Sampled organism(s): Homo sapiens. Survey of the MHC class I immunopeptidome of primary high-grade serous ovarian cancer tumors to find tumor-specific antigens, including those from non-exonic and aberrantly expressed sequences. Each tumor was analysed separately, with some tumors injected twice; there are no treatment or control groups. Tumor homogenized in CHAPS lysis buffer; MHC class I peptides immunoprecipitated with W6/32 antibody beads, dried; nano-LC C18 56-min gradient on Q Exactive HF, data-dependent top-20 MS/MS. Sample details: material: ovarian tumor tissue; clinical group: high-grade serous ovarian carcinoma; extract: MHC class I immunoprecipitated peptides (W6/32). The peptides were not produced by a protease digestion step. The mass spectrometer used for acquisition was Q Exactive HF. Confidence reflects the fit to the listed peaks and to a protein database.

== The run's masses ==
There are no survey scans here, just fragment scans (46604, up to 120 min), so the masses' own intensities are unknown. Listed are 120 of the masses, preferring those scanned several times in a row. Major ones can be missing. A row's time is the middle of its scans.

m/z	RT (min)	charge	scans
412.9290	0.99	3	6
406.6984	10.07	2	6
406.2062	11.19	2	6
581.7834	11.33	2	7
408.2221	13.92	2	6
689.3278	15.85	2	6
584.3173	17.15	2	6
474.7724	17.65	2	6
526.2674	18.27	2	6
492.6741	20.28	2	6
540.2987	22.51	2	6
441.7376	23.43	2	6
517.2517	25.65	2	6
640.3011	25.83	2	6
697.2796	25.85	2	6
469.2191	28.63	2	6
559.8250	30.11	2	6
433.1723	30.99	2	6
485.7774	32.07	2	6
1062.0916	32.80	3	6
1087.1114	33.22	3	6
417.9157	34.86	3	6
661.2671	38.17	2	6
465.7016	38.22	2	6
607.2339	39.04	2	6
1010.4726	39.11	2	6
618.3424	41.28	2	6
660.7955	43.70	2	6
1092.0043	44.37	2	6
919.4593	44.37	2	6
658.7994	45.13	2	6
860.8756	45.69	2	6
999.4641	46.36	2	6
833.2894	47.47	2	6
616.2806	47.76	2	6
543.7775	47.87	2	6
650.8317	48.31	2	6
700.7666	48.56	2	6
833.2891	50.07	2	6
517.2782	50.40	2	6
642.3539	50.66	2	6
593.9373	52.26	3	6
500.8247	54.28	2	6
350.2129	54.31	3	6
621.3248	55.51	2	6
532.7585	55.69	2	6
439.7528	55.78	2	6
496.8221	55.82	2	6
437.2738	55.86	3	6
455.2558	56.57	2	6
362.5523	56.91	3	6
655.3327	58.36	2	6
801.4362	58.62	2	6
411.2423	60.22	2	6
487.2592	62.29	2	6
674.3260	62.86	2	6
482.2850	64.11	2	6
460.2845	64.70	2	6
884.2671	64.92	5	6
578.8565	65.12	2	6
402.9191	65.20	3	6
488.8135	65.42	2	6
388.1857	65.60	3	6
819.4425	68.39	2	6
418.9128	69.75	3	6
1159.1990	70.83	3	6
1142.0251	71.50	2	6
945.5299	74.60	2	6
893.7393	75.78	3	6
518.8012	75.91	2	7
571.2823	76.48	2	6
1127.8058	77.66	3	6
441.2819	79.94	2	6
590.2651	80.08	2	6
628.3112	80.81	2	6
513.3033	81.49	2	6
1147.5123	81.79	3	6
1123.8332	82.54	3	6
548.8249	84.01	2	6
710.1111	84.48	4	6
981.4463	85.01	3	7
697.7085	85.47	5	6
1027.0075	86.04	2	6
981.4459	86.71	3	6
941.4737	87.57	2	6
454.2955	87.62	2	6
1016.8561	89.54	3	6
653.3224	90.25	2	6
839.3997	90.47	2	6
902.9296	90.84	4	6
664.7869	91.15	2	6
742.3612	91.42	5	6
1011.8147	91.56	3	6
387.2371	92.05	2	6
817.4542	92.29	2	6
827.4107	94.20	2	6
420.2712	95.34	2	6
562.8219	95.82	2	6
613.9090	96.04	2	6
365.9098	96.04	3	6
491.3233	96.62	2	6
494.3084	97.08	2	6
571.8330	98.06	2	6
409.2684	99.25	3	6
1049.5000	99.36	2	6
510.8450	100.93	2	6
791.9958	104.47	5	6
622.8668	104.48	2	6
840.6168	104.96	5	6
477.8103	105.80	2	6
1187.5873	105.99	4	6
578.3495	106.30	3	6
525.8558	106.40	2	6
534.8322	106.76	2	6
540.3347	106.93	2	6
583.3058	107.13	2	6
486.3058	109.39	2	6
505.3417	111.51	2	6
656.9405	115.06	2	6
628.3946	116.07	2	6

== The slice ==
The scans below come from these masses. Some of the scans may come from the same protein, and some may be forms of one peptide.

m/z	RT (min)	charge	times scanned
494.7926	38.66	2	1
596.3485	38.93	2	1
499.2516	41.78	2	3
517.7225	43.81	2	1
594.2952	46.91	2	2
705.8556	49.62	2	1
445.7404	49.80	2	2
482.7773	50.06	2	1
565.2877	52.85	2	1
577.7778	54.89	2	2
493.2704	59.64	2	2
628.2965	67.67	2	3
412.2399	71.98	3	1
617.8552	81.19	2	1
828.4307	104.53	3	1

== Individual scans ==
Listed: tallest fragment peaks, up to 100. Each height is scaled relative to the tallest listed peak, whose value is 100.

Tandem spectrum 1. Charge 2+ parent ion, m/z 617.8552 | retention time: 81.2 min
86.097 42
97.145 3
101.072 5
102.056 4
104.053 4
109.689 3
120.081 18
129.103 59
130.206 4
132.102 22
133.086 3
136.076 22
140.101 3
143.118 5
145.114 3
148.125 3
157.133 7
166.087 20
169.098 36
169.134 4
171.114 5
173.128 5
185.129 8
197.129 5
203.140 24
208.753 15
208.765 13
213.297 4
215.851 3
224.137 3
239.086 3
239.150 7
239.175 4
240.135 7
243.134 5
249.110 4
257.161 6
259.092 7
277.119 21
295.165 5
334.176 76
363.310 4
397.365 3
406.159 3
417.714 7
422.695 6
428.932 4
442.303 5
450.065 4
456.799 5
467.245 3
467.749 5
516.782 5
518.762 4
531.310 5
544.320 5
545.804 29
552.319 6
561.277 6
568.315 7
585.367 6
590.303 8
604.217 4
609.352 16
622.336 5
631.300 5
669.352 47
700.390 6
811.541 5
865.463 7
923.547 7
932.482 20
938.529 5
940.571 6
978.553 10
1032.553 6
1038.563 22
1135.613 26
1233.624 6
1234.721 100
Best match: KQISKILEEF
Confidence in the match: very strong
Lower-ranked matches: nothing close
Peak identities:
- 86.097: immonium L/I
- 101.072: immonium Q
- 102.056: immonium E
- 120.081: immonium F
- 166.087: y1
- 239.150: b2-H2O
- 240.135: b2-NH3
- 257.161: b2
- 277.119: y2-H2O
- 406.159: y3-H2O
- 585.367: b5
- 811.541: b7
- 865.463: y7
- 923.547: b8-NH3
- 940.571: b8
- 978.553: y8

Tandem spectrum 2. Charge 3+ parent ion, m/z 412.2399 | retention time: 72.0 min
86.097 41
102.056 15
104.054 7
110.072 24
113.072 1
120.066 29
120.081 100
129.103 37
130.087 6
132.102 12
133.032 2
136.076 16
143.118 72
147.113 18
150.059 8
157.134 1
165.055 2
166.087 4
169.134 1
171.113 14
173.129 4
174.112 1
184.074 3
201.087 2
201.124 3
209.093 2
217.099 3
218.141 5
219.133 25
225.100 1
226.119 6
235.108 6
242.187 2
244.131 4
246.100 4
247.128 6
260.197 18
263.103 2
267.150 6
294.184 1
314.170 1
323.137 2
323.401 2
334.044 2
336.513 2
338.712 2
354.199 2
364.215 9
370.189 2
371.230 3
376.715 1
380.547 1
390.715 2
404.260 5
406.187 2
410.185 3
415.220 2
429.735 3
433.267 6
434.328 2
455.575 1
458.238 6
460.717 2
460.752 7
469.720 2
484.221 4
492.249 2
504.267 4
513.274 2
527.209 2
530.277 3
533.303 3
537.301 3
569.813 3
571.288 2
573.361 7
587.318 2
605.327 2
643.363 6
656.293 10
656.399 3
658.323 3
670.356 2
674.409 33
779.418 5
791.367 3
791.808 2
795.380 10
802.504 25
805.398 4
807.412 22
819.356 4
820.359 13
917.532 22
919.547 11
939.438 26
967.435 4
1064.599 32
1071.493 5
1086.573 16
Best match: AVFDKTLAELK
Confidence in the match: very strong
Lower-ranked matches: nothing close
Peak identities:
- 86.097: immonium L/I
- 102.056: immonium E
- 120.081: immonium F
- 129.103: y1-H2O
- 130.087: y1-NH3
- 143.118: a2
- 147.113: y1
- 171.113: b2
- 201.087: internal AE
- 235.108: internal FD-CO
- 242.187: y2-H2O
- 244.131: internal DK
- 260.197: y2
- 263.103: internal FD
- 314.170: internal LAE
- 371.230: y3-H2O
- 415.220: internal TLAE
- 492.249: internal FDKT
- 573.361: y5
- 656.399: y6-H2O
- 674.409: y6
- 802.504: y7
- 917.532: y8
- 1064.599: y9

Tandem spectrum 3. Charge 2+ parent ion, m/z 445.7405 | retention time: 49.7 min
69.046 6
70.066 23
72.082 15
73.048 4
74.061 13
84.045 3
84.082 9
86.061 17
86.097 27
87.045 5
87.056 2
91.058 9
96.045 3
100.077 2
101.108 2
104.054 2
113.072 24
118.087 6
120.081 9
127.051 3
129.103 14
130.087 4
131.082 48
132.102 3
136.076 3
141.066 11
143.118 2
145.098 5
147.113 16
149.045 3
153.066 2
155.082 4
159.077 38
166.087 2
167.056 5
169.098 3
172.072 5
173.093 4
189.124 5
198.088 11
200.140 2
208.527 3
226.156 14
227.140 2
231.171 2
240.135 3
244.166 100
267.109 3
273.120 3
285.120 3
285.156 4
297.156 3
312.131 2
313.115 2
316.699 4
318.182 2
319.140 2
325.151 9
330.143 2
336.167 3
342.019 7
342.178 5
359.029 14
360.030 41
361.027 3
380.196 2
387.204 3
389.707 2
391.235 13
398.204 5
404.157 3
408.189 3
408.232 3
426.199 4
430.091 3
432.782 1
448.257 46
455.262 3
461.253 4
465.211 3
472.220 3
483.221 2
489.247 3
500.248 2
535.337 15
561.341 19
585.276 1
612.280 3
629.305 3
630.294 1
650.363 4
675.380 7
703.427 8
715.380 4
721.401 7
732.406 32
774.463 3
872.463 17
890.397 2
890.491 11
Best match: GTGNLGFPK
Confidence in the match: very strong
Lower-ranked matches: nothing close
Peak identities:
- 70.066: immonium P
- 74.061: immonium T
- 84.082: immonium K-NH3
- 86.097: immonium L/I
- 87.056: immonium N
- 101.108: immonium K
- 120.081: immonium F
- 129.103: y1-H2O
- 130.087: y1-NH3
- 131.082: a2
- 141.066: b2-H2O
- 147.113: y1
- 159.077: b2
- 172.072: internal GN
- 198.088: b3-H2O
- 226.156: y2-H2O
- 227.140: y2-NH3
- 244.166: y2
- 273.120: internal TGN
- 285.156: internal GNL
- 312.131: b4-H2O
- 313.115: b4-NH3
- 318.182: internal LGF
- 330.143: b4
- 342.178: internal GNLG
- 391.235: y3
- 426.199: b5-NH3
- 448.257: y4
- 483.221: b6-NH3
- 500.248: b6
- 561.341: y5
- 629.305: b7-H2O
- 630.294: b7-NH3
- 675.380: y6
- 715.380: y7-NH3
- 732.406: y7

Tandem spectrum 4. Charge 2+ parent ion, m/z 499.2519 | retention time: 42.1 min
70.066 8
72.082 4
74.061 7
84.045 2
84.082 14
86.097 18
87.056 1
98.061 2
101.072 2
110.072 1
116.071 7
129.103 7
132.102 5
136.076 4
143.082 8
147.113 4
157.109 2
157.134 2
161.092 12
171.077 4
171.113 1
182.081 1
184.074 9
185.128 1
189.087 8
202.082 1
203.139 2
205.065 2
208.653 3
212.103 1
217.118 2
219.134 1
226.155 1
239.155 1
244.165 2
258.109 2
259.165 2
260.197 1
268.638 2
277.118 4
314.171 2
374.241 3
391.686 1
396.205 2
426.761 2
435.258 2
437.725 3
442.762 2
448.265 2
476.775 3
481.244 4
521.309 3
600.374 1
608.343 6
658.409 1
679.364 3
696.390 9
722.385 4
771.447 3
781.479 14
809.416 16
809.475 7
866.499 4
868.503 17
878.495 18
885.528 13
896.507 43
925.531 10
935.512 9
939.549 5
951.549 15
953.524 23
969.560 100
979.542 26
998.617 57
Best match: STSNSFNLK
Confidence in the match: strong
Lower-ranked matches: nothing close
Peak identities:
- 74.061: immonium T
- 84.082: immonium K-NH3
- 86.097: immonium L/I
- 87.056: immonium N
- 129.103: y1-H2O
- 147.113: y1
- 161.092: a2
- 171.077: b2-H2O
- 189.087: b2
- 258.109: b3-H2O
- 260.197: y2
- 374.241: y3
- 396.205: y7-H2O^2+
- 521.309: y4
- 608.343: y5
- 722.385: y6
- 809.416: y7

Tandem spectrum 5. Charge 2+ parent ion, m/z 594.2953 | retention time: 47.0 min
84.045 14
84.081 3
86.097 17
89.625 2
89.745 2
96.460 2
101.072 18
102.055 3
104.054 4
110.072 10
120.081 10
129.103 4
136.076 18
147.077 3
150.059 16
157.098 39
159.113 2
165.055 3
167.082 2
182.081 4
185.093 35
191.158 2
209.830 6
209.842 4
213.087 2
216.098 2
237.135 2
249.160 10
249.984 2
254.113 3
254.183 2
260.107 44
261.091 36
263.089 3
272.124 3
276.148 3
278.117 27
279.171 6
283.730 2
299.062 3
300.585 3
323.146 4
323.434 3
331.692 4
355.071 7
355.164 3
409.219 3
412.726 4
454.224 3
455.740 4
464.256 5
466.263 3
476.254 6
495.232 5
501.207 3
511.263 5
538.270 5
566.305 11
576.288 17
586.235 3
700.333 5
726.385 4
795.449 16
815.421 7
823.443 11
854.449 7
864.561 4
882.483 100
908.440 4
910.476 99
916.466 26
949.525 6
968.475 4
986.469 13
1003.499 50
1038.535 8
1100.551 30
Best match: SPSTNRGPIQM
Confidence in the match: very strong
Lower-ranked matches: nothing close
Peak identities:
- 84.045: immonium Q-NH3
- 86.097: immonium L/I
- 101.072: immonium Q
- 104.054: immonium M
- 150.059: y1
- 157.098: a2
- 167.082: b2-H2O
- 185.093: b2
- 216.098: internal TN
- 254.113: b3-H2O
- 260.107: y2-H2O
- 261.091: y2-NH3
- 272.124: b3
- 278.117: y2
- 355.164: b4-H2O
- 455.740: b9^2+
- 511.263: b10-NH3^2+
- 700.333: b7
- 815.421: y7
- 882.483: a9
- 910.476: b9
- 916.466: y8
- 986.469: y9-NH3
- 1003.499: y9
- 1038.535: b10
- 1100.551: y10

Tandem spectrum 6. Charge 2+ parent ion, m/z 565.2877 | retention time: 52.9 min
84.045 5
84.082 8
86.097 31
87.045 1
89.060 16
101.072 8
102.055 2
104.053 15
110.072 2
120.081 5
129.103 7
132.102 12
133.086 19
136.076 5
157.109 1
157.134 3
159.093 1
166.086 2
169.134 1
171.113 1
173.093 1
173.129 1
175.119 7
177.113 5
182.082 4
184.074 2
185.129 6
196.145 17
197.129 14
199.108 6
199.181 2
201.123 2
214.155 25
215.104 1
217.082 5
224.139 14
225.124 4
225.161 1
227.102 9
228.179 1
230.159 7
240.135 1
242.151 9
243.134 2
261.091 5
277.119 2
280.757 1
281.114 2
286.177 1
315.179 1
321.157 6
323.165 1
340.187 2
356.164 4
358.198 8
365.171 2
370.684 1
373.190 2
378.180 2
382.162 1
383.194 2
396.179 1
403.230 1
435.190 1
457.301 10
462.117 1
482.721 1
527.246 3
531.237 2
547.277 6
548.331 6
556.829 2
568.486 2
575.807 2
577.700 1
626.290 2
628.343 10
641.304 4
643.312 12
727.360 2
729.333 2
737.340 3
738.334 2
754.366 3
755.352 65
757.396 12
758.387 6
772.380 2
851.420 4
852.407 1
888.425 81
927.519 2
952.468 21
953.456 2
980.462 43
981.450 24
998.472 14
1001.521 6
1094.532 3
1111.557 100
Best match: QLMERNPEI
Confidence in the match: very strong
Lower-ranked matches: nothing close
Peak identities:
- 84.045: immonium E-H2O
- 86.097: immonium L/I
- 101.072: a1
- 102.055: immonium E
- 104.053: immonium M
- 132.102: y1
- 199.108: internal PE-CO
- 214.155: a2
- 224.139: b2-H2O
- 225.124: b2-NH3
- 227.102: internal PE
- 242.151: b2
- 243.134: y2-H2O
- 261.091: internal ME
- 321.157: b5-NH3^2+
- 340.187: y3-H2O
- 356.164: b3-NH3
- 358.198: y3
- 370.684: y6-NH3^2+
- 373.190: b3
- 378.180: b6-NH3^2+
- 531.237: internal MERN
- 628.343: y5
- 641.304: b5-NH3
- 754.366: b6-H2O
- 755.352: b6-NH3
- 772.380: b6
- 851.420: b7-H2O
- 852.407: b7-NH3
- 888.425: y7
- 980.462: b8-H2O
- 981.450: b8-NH3
- 998.472: b8

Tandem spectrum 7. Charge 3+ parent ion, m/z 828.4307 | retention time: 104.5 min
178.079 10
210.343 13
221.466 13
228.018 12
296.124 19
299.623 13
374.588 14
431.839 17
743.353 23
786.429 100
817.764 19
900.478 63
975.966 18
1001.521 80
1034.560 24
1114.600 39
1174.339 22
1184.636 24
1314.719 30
Best match: LQQMQNPESLSILTNPRAMQAL
Confidence in the match: strong
Lower-ranked matches: nothing close
Peak identities:
- 743.353: b6
- 786.429: y7
- 900.478: y8
- 1001.521: y9
- 1114.600: y10
- 1314.719: y12

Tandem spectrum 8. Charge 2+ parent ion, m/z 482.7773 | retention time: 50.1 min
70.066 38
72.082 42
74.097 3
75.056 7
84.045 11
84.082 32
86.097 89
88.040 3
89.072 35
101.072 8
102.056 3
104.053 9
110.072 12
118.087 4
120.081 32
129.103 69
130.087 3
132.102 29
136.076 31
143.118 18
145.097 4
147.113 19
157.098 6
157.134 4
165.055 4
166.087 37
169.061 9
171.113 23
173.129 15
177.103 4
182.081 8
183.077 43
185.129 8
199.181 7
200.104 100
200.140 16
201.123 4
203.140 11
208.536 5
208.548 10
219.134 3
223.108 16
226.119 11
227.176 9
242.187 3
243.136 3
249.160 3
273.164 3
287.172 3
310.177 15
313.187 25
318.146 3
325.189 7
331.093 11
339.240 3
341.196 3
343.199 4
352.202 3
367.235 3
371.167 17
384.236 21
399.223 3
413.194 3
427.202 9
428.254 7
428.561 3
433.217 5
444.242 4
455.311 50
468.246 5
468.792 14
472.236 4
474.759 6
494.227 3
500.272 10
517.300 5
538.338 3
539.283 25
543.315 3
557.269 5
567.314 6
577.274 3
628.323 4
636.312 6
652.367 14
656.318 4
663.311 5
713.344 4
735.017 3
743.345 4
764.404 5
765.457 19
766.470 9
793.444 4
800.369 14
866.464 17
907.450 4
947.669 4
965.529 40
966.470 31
Best match: AQLIASAKY
Confidence in the match: very strong
Lower-ranked matches: nothing close
Peak identities:
- 84.045: immonium Q-NH3
- 84.082: immonium K-NH3
- 86.097: immonium L/I
- 101.072: immonium Q
- 136.076: immonium Y
- 182.081: y1
- 183.077: b2-NH3
- 200.104: b2
- 287.172: internal SAK
- 310.177: y2
- 313.187: b3
- 343.199: internal IASA
- 468.246: y4
- 539.283: y5
- 567.314: b6-NH3
- 652.367: y6
- 765.457: y7
Likely interfering peptide: SPRMPSSGF [z=2] - y1 166.087, y2 223.108, b3 341.196, b4 472.236, y5 494.227, b6 656.318, b8 800.369

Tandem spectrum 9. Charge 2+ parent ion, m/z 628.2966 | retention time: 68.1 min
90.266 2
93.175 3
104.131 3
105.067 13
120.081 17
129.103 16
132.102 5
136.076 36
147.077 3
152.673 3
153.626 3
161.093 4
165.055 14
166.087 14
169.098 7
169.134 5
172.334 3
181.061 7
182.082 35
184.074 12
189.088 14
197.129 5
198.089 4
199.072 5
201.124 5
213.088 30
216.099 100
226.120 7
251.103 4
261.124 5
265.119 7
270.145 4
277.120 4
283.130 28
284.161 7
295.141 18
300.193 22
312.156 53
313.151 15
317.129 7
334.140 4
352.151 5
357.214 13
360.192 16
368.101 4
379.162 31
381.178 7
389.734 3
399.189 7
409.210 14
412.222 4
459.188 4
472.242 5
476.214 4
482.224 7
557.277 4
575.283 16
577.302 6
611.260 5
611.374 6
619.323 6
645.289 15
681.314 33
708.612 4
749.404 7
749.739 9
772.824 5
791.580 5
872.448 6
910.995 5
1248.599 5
Best match: SQYPVPDVSTY
Confidence in the match: very strong
Lower-ranked matches: nothing close
Peak identities:
- 136.076: immonium Y
- 182.082: y1
- 198.089: b2-H2O
- 199.072: b2-NH3
- 216.099: b2
- 265.119: y2-H2O
- 283.130: y2
- 312.156: internal VPD
- 352.151: y3-H2O
- 360.192: internal YPV
- 379.162: b3
- 399.189: internal PDVS
- 409.210: internal PVPD
- 459.188: b4-NH3
- 476.214: b4
- 557.277: b5-H2O
- 575.283: b5
- 681.314: y6

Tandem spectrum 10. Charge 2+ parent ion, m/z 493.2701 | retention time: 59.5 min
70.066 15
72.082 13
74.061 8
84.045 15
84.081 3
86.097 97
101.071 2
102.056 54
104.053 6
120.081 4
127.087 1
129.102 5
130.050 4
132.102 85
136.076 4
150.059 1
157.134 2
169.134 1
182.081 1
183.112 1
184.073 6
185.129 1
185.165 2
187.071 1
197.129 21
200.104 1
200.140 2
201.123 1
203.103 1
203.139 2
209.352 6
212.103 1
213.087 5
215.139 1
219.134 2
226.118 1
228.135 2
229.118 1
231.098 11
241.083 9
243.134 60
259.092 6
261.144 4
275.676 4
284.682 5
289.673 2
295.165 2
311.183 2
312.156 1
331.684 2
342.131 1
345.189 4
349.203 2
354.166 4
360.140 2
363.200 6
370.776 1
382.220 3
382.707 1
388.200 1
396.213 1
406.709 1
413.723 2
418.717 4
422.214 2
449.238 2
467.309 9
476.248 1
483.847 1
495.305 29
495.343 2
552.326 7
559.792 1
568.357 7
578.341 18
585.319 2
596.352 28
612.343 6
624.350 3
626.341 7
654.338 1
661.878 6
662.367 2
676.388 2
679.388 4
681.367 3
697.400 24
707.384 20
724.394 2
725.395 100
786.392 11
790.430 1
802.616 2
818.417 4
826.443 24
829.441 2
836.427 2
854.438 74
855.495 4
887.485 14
Best match: GPRALTEEL
Confidence in the match: strong
Lower-ranked matches: nothing close
Peak identities:
- 70.066: immonium P
- 74.061: immonium T
- 84.045: immonium E-H2O
- 86.097: immonium L/I
- 102.056: immonium E
- 127.087: a2
- 132.102: y1
- 157.134: internal AL-CO
- 185.129: internal AL
- 197.129: internal LT-H2O
- 203.103: internal TE-CO
- 213.087: internal TE-H2O
- 215.139: internal LT
- 231.098: internal TE
- 241.083: internal EE-H2O
- 243.134: y2-H2O
- 259.092: internal EE
- 261.144: y2
- 289.673: b6-H2O^2+
- 311.183: b3
- 342.131: internal TEE-H2O
- 360.140: internal TEE
- 363.200: b7^2+
- 382.220: b4
- 418.717: b8-H2O^2+
- 467.309: a5
- 495.305: b5
- 568.357: a6
- 578.341: b6-H2O
- 596.352: b6
- 697.400: a7
- 707.384: b7-H2O
- 725.395: b7
- 826.443: a8
- 836.427: b8-H2O
- 854.438: b8

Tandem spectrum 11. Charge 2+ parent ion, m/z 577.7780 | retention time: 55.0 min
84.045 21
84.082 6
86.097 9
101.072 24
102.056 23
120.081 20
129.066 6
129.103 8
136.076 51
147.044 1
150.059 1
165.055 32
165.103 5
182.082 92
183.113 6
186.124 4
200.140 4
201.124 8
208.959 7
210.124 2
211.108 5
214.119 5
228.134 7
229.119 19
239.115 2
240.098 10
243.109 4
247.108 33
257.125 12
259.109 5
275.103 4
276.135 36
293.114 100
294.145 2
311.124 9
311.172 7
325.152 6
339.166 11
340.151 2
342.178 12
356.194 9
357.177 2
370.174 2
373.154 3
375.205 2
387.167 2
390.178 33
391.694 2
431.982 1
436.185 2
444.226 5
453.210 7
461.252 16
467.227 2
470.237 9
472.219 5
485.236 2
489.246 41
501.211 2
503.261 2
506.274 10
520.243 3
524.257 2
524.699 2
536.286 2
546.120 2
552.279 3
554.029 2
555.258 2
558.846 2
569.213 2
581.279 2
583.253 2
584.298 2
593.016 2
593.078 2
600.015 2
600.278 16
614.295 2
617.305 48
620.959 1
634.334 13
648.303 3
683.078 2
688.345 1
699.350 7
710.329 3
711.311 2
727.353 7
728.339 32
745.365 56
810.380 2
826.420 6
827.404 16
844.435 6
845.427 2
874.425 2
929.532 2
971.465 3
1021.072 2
Best match: FQNVQQVEY
Confidence in the match: very strong
Lower-ranked matches: nothing close
Peak identities:
- 84.045: immonium E-H2O
- 101.072: immonium Q
- 102.056: immonium E
- 120.081: immonium F
- 136.076: immonium Y
- 182.082: y1
- 186.124: internal NV-CO
- 200.140: internal VQ-CO
- 201.124: internal VE-CO
- 211.108: internal VE-H2O
- 214.119: internal NV
- 228.134: internal VQ
- 229.119: internal VE
- 243.109: internal QN
- 257.125: internal QQ
- 259.109: b2-NH3
- 276.135: b2
- 293.114: y2-H2O
- 311.124: y2
- 339.166: internal QVE-H2O
- 342.178: internal QNV
- 356.194: internal VQQ
- 357.177: internal QVE
- 373.154: b3-NH3
- 390.178: b3
- 461.252: a4
- 470.237: internal QNVQ
- 472.219: b4-NH3
- 485.236: internal QQVE
- 489.246: b4
- 520.243: y4-H2O
- 600.278: b5-NH3
- 617.305: b5
- 648.303: y5-H2O
- 727.353: b6-H2O
- 728.339: b6-NH3
- 745.365: b6
- 826.420: b7-H2O
- 827.404: b7-NH3
- 844.435: b7

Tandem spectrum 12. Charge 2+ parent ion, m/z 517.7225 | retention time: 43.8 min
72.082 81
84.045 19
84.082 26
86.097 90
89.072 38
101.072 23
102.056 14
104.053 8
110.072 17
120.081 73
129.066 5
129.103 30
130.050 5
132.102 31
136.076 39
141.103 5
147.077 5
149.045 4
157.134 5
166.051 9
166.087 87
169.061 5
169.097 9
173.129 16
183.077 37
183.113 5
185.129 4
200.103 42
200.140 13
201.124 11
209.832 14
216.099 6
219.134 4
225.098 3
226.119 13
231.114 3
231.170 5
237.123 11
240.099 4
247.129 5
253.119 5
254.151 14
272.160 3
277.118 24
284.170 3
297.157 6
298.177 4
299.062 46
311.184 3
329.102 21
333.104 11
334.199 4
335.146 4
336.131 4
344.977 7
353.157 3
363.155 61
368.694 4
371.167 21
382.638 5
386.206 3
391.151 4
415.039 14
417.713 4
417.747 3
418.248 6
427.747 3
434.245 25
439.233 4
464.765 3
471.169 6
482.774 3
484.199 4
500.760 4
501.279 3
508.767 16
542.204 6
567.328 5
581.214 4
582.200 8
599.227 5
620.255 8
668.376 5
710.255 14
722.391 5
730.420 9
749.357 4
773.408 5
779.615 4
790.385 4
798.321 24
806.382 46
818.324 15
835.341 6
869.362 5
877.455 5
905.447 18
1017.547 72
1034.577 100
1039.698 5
Best match: AQQSHMDAF
Confidence in the match: strong
Lower-ranked matches: nothing close
Peak identities:
- 84.045: immonium Q-NH3
- 101.072: immonium Q
- 104.053: immonium M
- 110.072: immonium H
- 120.081: immonium F
- 166.087: y1
- 183.077: b2-NH3
- 200.103: b2
- 237.123: y2
- 335.146: internal QSH-H2O
- 353.157: internal QSH
- 391.151: b7-NH3^2+
- 471.169: internal SHMD
- 484.199: internal QSHM
- 620.255: y5
- 798.321: b7
- 835.341: y7
- 869.362: b8

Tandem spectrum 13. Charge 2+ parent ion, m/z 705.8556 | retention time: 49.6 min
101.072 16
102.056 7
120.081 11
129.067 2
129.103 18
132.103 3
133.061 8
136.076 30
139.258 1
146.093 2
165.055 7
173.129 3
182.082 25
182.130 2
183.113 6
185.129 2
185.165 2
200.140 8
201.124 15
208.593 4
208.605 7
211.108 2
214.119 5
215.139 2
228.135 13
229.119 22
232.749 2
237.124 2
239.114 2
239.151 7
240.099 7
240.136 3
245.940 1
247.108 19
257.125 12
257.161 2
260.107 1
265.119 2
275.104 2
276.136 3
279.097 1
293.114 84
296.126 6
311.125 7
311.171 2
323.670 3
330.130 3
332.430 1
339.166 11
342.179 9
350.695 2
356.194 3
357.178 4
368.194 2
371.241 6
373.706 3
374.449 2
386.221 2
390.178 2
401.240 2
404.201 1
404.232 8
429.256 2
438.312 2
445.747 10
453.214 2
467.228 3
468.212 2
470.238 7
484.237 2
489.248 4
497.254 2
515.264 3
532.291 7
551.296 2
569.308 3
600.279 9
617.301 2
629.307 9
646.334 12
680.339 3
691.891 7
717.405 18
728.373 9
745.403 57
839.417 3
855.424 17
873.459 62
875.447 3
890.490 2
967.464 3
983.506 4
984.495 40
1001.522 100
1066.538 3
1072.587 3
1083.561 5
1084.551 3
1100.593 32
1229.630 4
Compared with scan 11, the neutral mass is about 256.16 Da heavier. The peaks in common include that scan's y1 and y2. Shifted by that mass: that scan's b2 to 532.291 (b4 here), b3 to 646.334 (b5 here), b4 to 745.403 (b6 here), b5 to 873.459 (b7 here), b6 to 1001.522 (b8 here).
Best match: KQFQNVQQVEY
Confidence in the match: very strong
Lower-ranked matches: nothing close
Peak identities:
- 101.072: immonium Q
- 102.056: immonium E
- 120.081: immonium F
- 136.076: immonium Y
- 182.082: y1
- 200.140: internal VQ-CO
- 201.124: internal VE-CO
- 211.108: internal VE-H2O
- 214.119: internal NV
- 228.135: internal VQ
- 229.119: internal VE
- 239.151: b2-H2O
- 240.136: b2-NH3
- 257.125: internal QQ
- 257.161: b2
- 276.136: internal QF
- 293.114: y2-H2O
- 311.125: y2
- 323.670: b5^2+
- 339.166: internal QVE-H2O
- 342.179: internal QNV
- 356.194: internal VQQ
- 357.178: internal QVE
- 386.221: b3-H2O
- 390.178: internal FQN
- 404.232: b3
- 470.238: internal QNVQ
- 489.248: internal FQNV
- 515.264: b4-NH3
- 532.291: b4
- 629.307: b5-NH3
- 646.334: b5
- 717.405: a6
- 728.373: b6-NH3
- 745.403: b6
- 873.459: b7
- 983.506: b8-H2O
- 984.495: b8-NH3
- 1001.522: b8
- 1072.587: a9
- 1083.561: b9-NH3
- 1100.593: b9
- 1229.630: b10

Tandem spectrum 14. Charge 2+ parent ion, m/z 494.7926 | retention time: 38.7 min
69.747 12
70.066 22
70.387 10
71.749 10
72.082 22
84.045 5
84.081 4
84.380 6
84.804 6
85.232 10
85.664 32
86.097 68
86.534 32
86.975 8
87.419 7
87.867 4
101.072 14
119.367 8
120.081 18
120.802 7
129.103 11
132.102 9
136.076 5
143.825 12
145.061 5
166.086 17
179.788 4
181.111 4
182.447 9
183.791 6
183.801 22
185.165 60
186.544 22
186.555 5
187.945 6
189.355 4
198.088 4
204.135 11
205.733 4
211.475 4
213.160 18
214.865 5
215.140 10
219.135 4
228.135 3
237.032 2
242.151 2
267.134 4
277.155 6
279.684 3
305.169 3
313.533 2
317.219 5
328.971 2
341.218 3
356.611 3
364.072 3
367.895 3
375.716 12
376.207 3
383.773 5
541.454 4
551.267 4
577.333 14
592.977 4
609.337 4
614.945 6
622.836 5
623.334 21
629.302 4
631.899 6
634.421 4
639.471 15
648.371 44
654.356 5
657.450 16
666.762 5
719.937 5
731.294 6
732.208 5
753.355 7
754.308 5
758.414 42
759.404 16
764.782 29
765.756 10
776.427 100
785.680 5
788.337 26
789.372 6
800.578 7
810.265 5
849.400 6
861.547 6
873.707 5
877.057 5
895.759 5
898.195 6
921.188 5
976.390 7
Best match: IVQATRTSL
Confidence in the match: strong
Lower-ranked matches: nothing close
Peak identities:
- 72.082: immonium V
- 84.045: immonium Q-NH3
- 86.097: immonium L/I
- 101.072: immonium Q
- 132.102: y1
- 185.165: a2
- 213.160: b2
- 219.135: y2
- 341.218: b3
- 577.333: y5
- 648.371: y6
- 758.414: y7-H2O
- 759.404: y7-NH3
- 776.427: y7

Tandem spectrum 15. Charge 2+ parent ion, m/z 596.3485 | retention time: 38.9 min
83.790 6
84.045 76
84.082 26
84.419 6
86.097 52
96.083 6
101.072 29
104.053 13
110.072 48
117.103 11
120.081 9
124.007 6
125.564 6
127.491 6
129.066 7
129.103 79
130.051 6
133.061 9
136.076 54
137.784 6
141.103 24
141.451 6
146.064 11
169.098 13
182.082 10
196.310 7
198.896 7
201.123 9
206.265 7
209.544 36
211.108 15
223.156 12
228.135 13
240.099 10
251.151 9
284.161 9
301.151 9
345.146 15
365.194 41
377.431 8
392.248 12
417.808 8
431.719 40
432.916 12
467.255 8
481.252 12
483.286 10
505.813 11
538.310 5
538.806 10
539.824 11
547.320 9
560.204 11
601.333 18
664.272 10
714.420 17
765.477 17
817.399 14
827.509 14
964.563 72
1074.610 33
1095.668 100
Best match: VQHILKKYY
Confidence in the match: very strong
Lower-ranked matches: nothing close
Peak identities:
- 84.045: immonium Q-NH3
- 84.082: immonium K-NH3
- 86.097: immonium L/I
- 101.072: immonium Q
- 110.072: immonium H
- 136.076: immonium Y
- 182.082: y1
- 211.108: b2-NH3
- 228.135: b2
- 345.146: y2
- 365.194: b3
- 505.813: b8^2+
- 601.333: y4
- 714.420: y5
- 827.509: y6
- 964.563: y7

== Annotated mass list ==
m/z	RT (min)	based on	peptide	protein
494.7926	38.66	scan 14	IVQATRTSL	ATF7IP
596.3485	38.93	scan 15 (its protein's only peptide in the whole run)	VQHILKKYY	RTP4 (rests on one peptide)
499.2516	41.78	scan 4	STSNSFNLK	PARP14
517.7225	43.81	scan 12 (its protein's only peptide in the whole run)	AQQSHMDAF	POLM (rests on one peptide)
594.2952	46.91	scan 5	SPSTNRGPIQM	ATF7IP
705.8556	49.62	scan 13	KQFQNVQQVEY	RNF213
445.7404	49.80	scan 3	GTGNLGFPK	PARP14
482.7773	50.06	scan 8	AQLIASAKY	RNF213
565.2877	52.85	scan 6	QLMERNPEI	UBQLN4
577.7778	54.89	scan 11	FQNVQQVEY	RNF213
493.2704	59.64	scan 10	GPRALTEEL	RNF213
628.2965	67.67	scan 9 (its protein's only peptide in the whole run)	SQYPVPDVSTY	RBM10 (rests on one peptide)
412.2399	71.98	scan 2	AVFDKTLAELK	ATF7IP
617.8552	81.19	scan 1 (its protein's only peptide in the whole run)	KQISKILEEF	PYROXD1 (rests on one peptide)
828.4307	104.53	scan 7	LQQMQNPESLSILTNPRAMQAL	UBQLN4

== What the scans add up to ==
- Scans 2, 5 and 14: 3 peptides of Activating transcription factor 7-interacting protein 1 (ATF7IP, Q6VMQ6). These scans cover residues 613-623, 881-889 and 899-909 of its 1270 residues.
- Scans 3 and 4: 2 peptides of Protein mono-ADP-ribosyltransferase PARP14 (PARP14, Q460N5). These scans cover residues 1133-1141 and 1247-1255 of its 1801 residues.
- Scans 6 and 7: 2 peptides of Ubiquilin-4 (UBQLN4, Q9NRR5). These scans cover residues 227-235 and 448-469 of its 601 residues.
- Scans 8, 10, 11 and 13: 4 peptides of E3 ubiquitin-protein ligase RNF213 (RNF213, Q63HN8). These scans cover residues 3238-3246, 3388-3396 and 4796-4806 of its 5207 residues.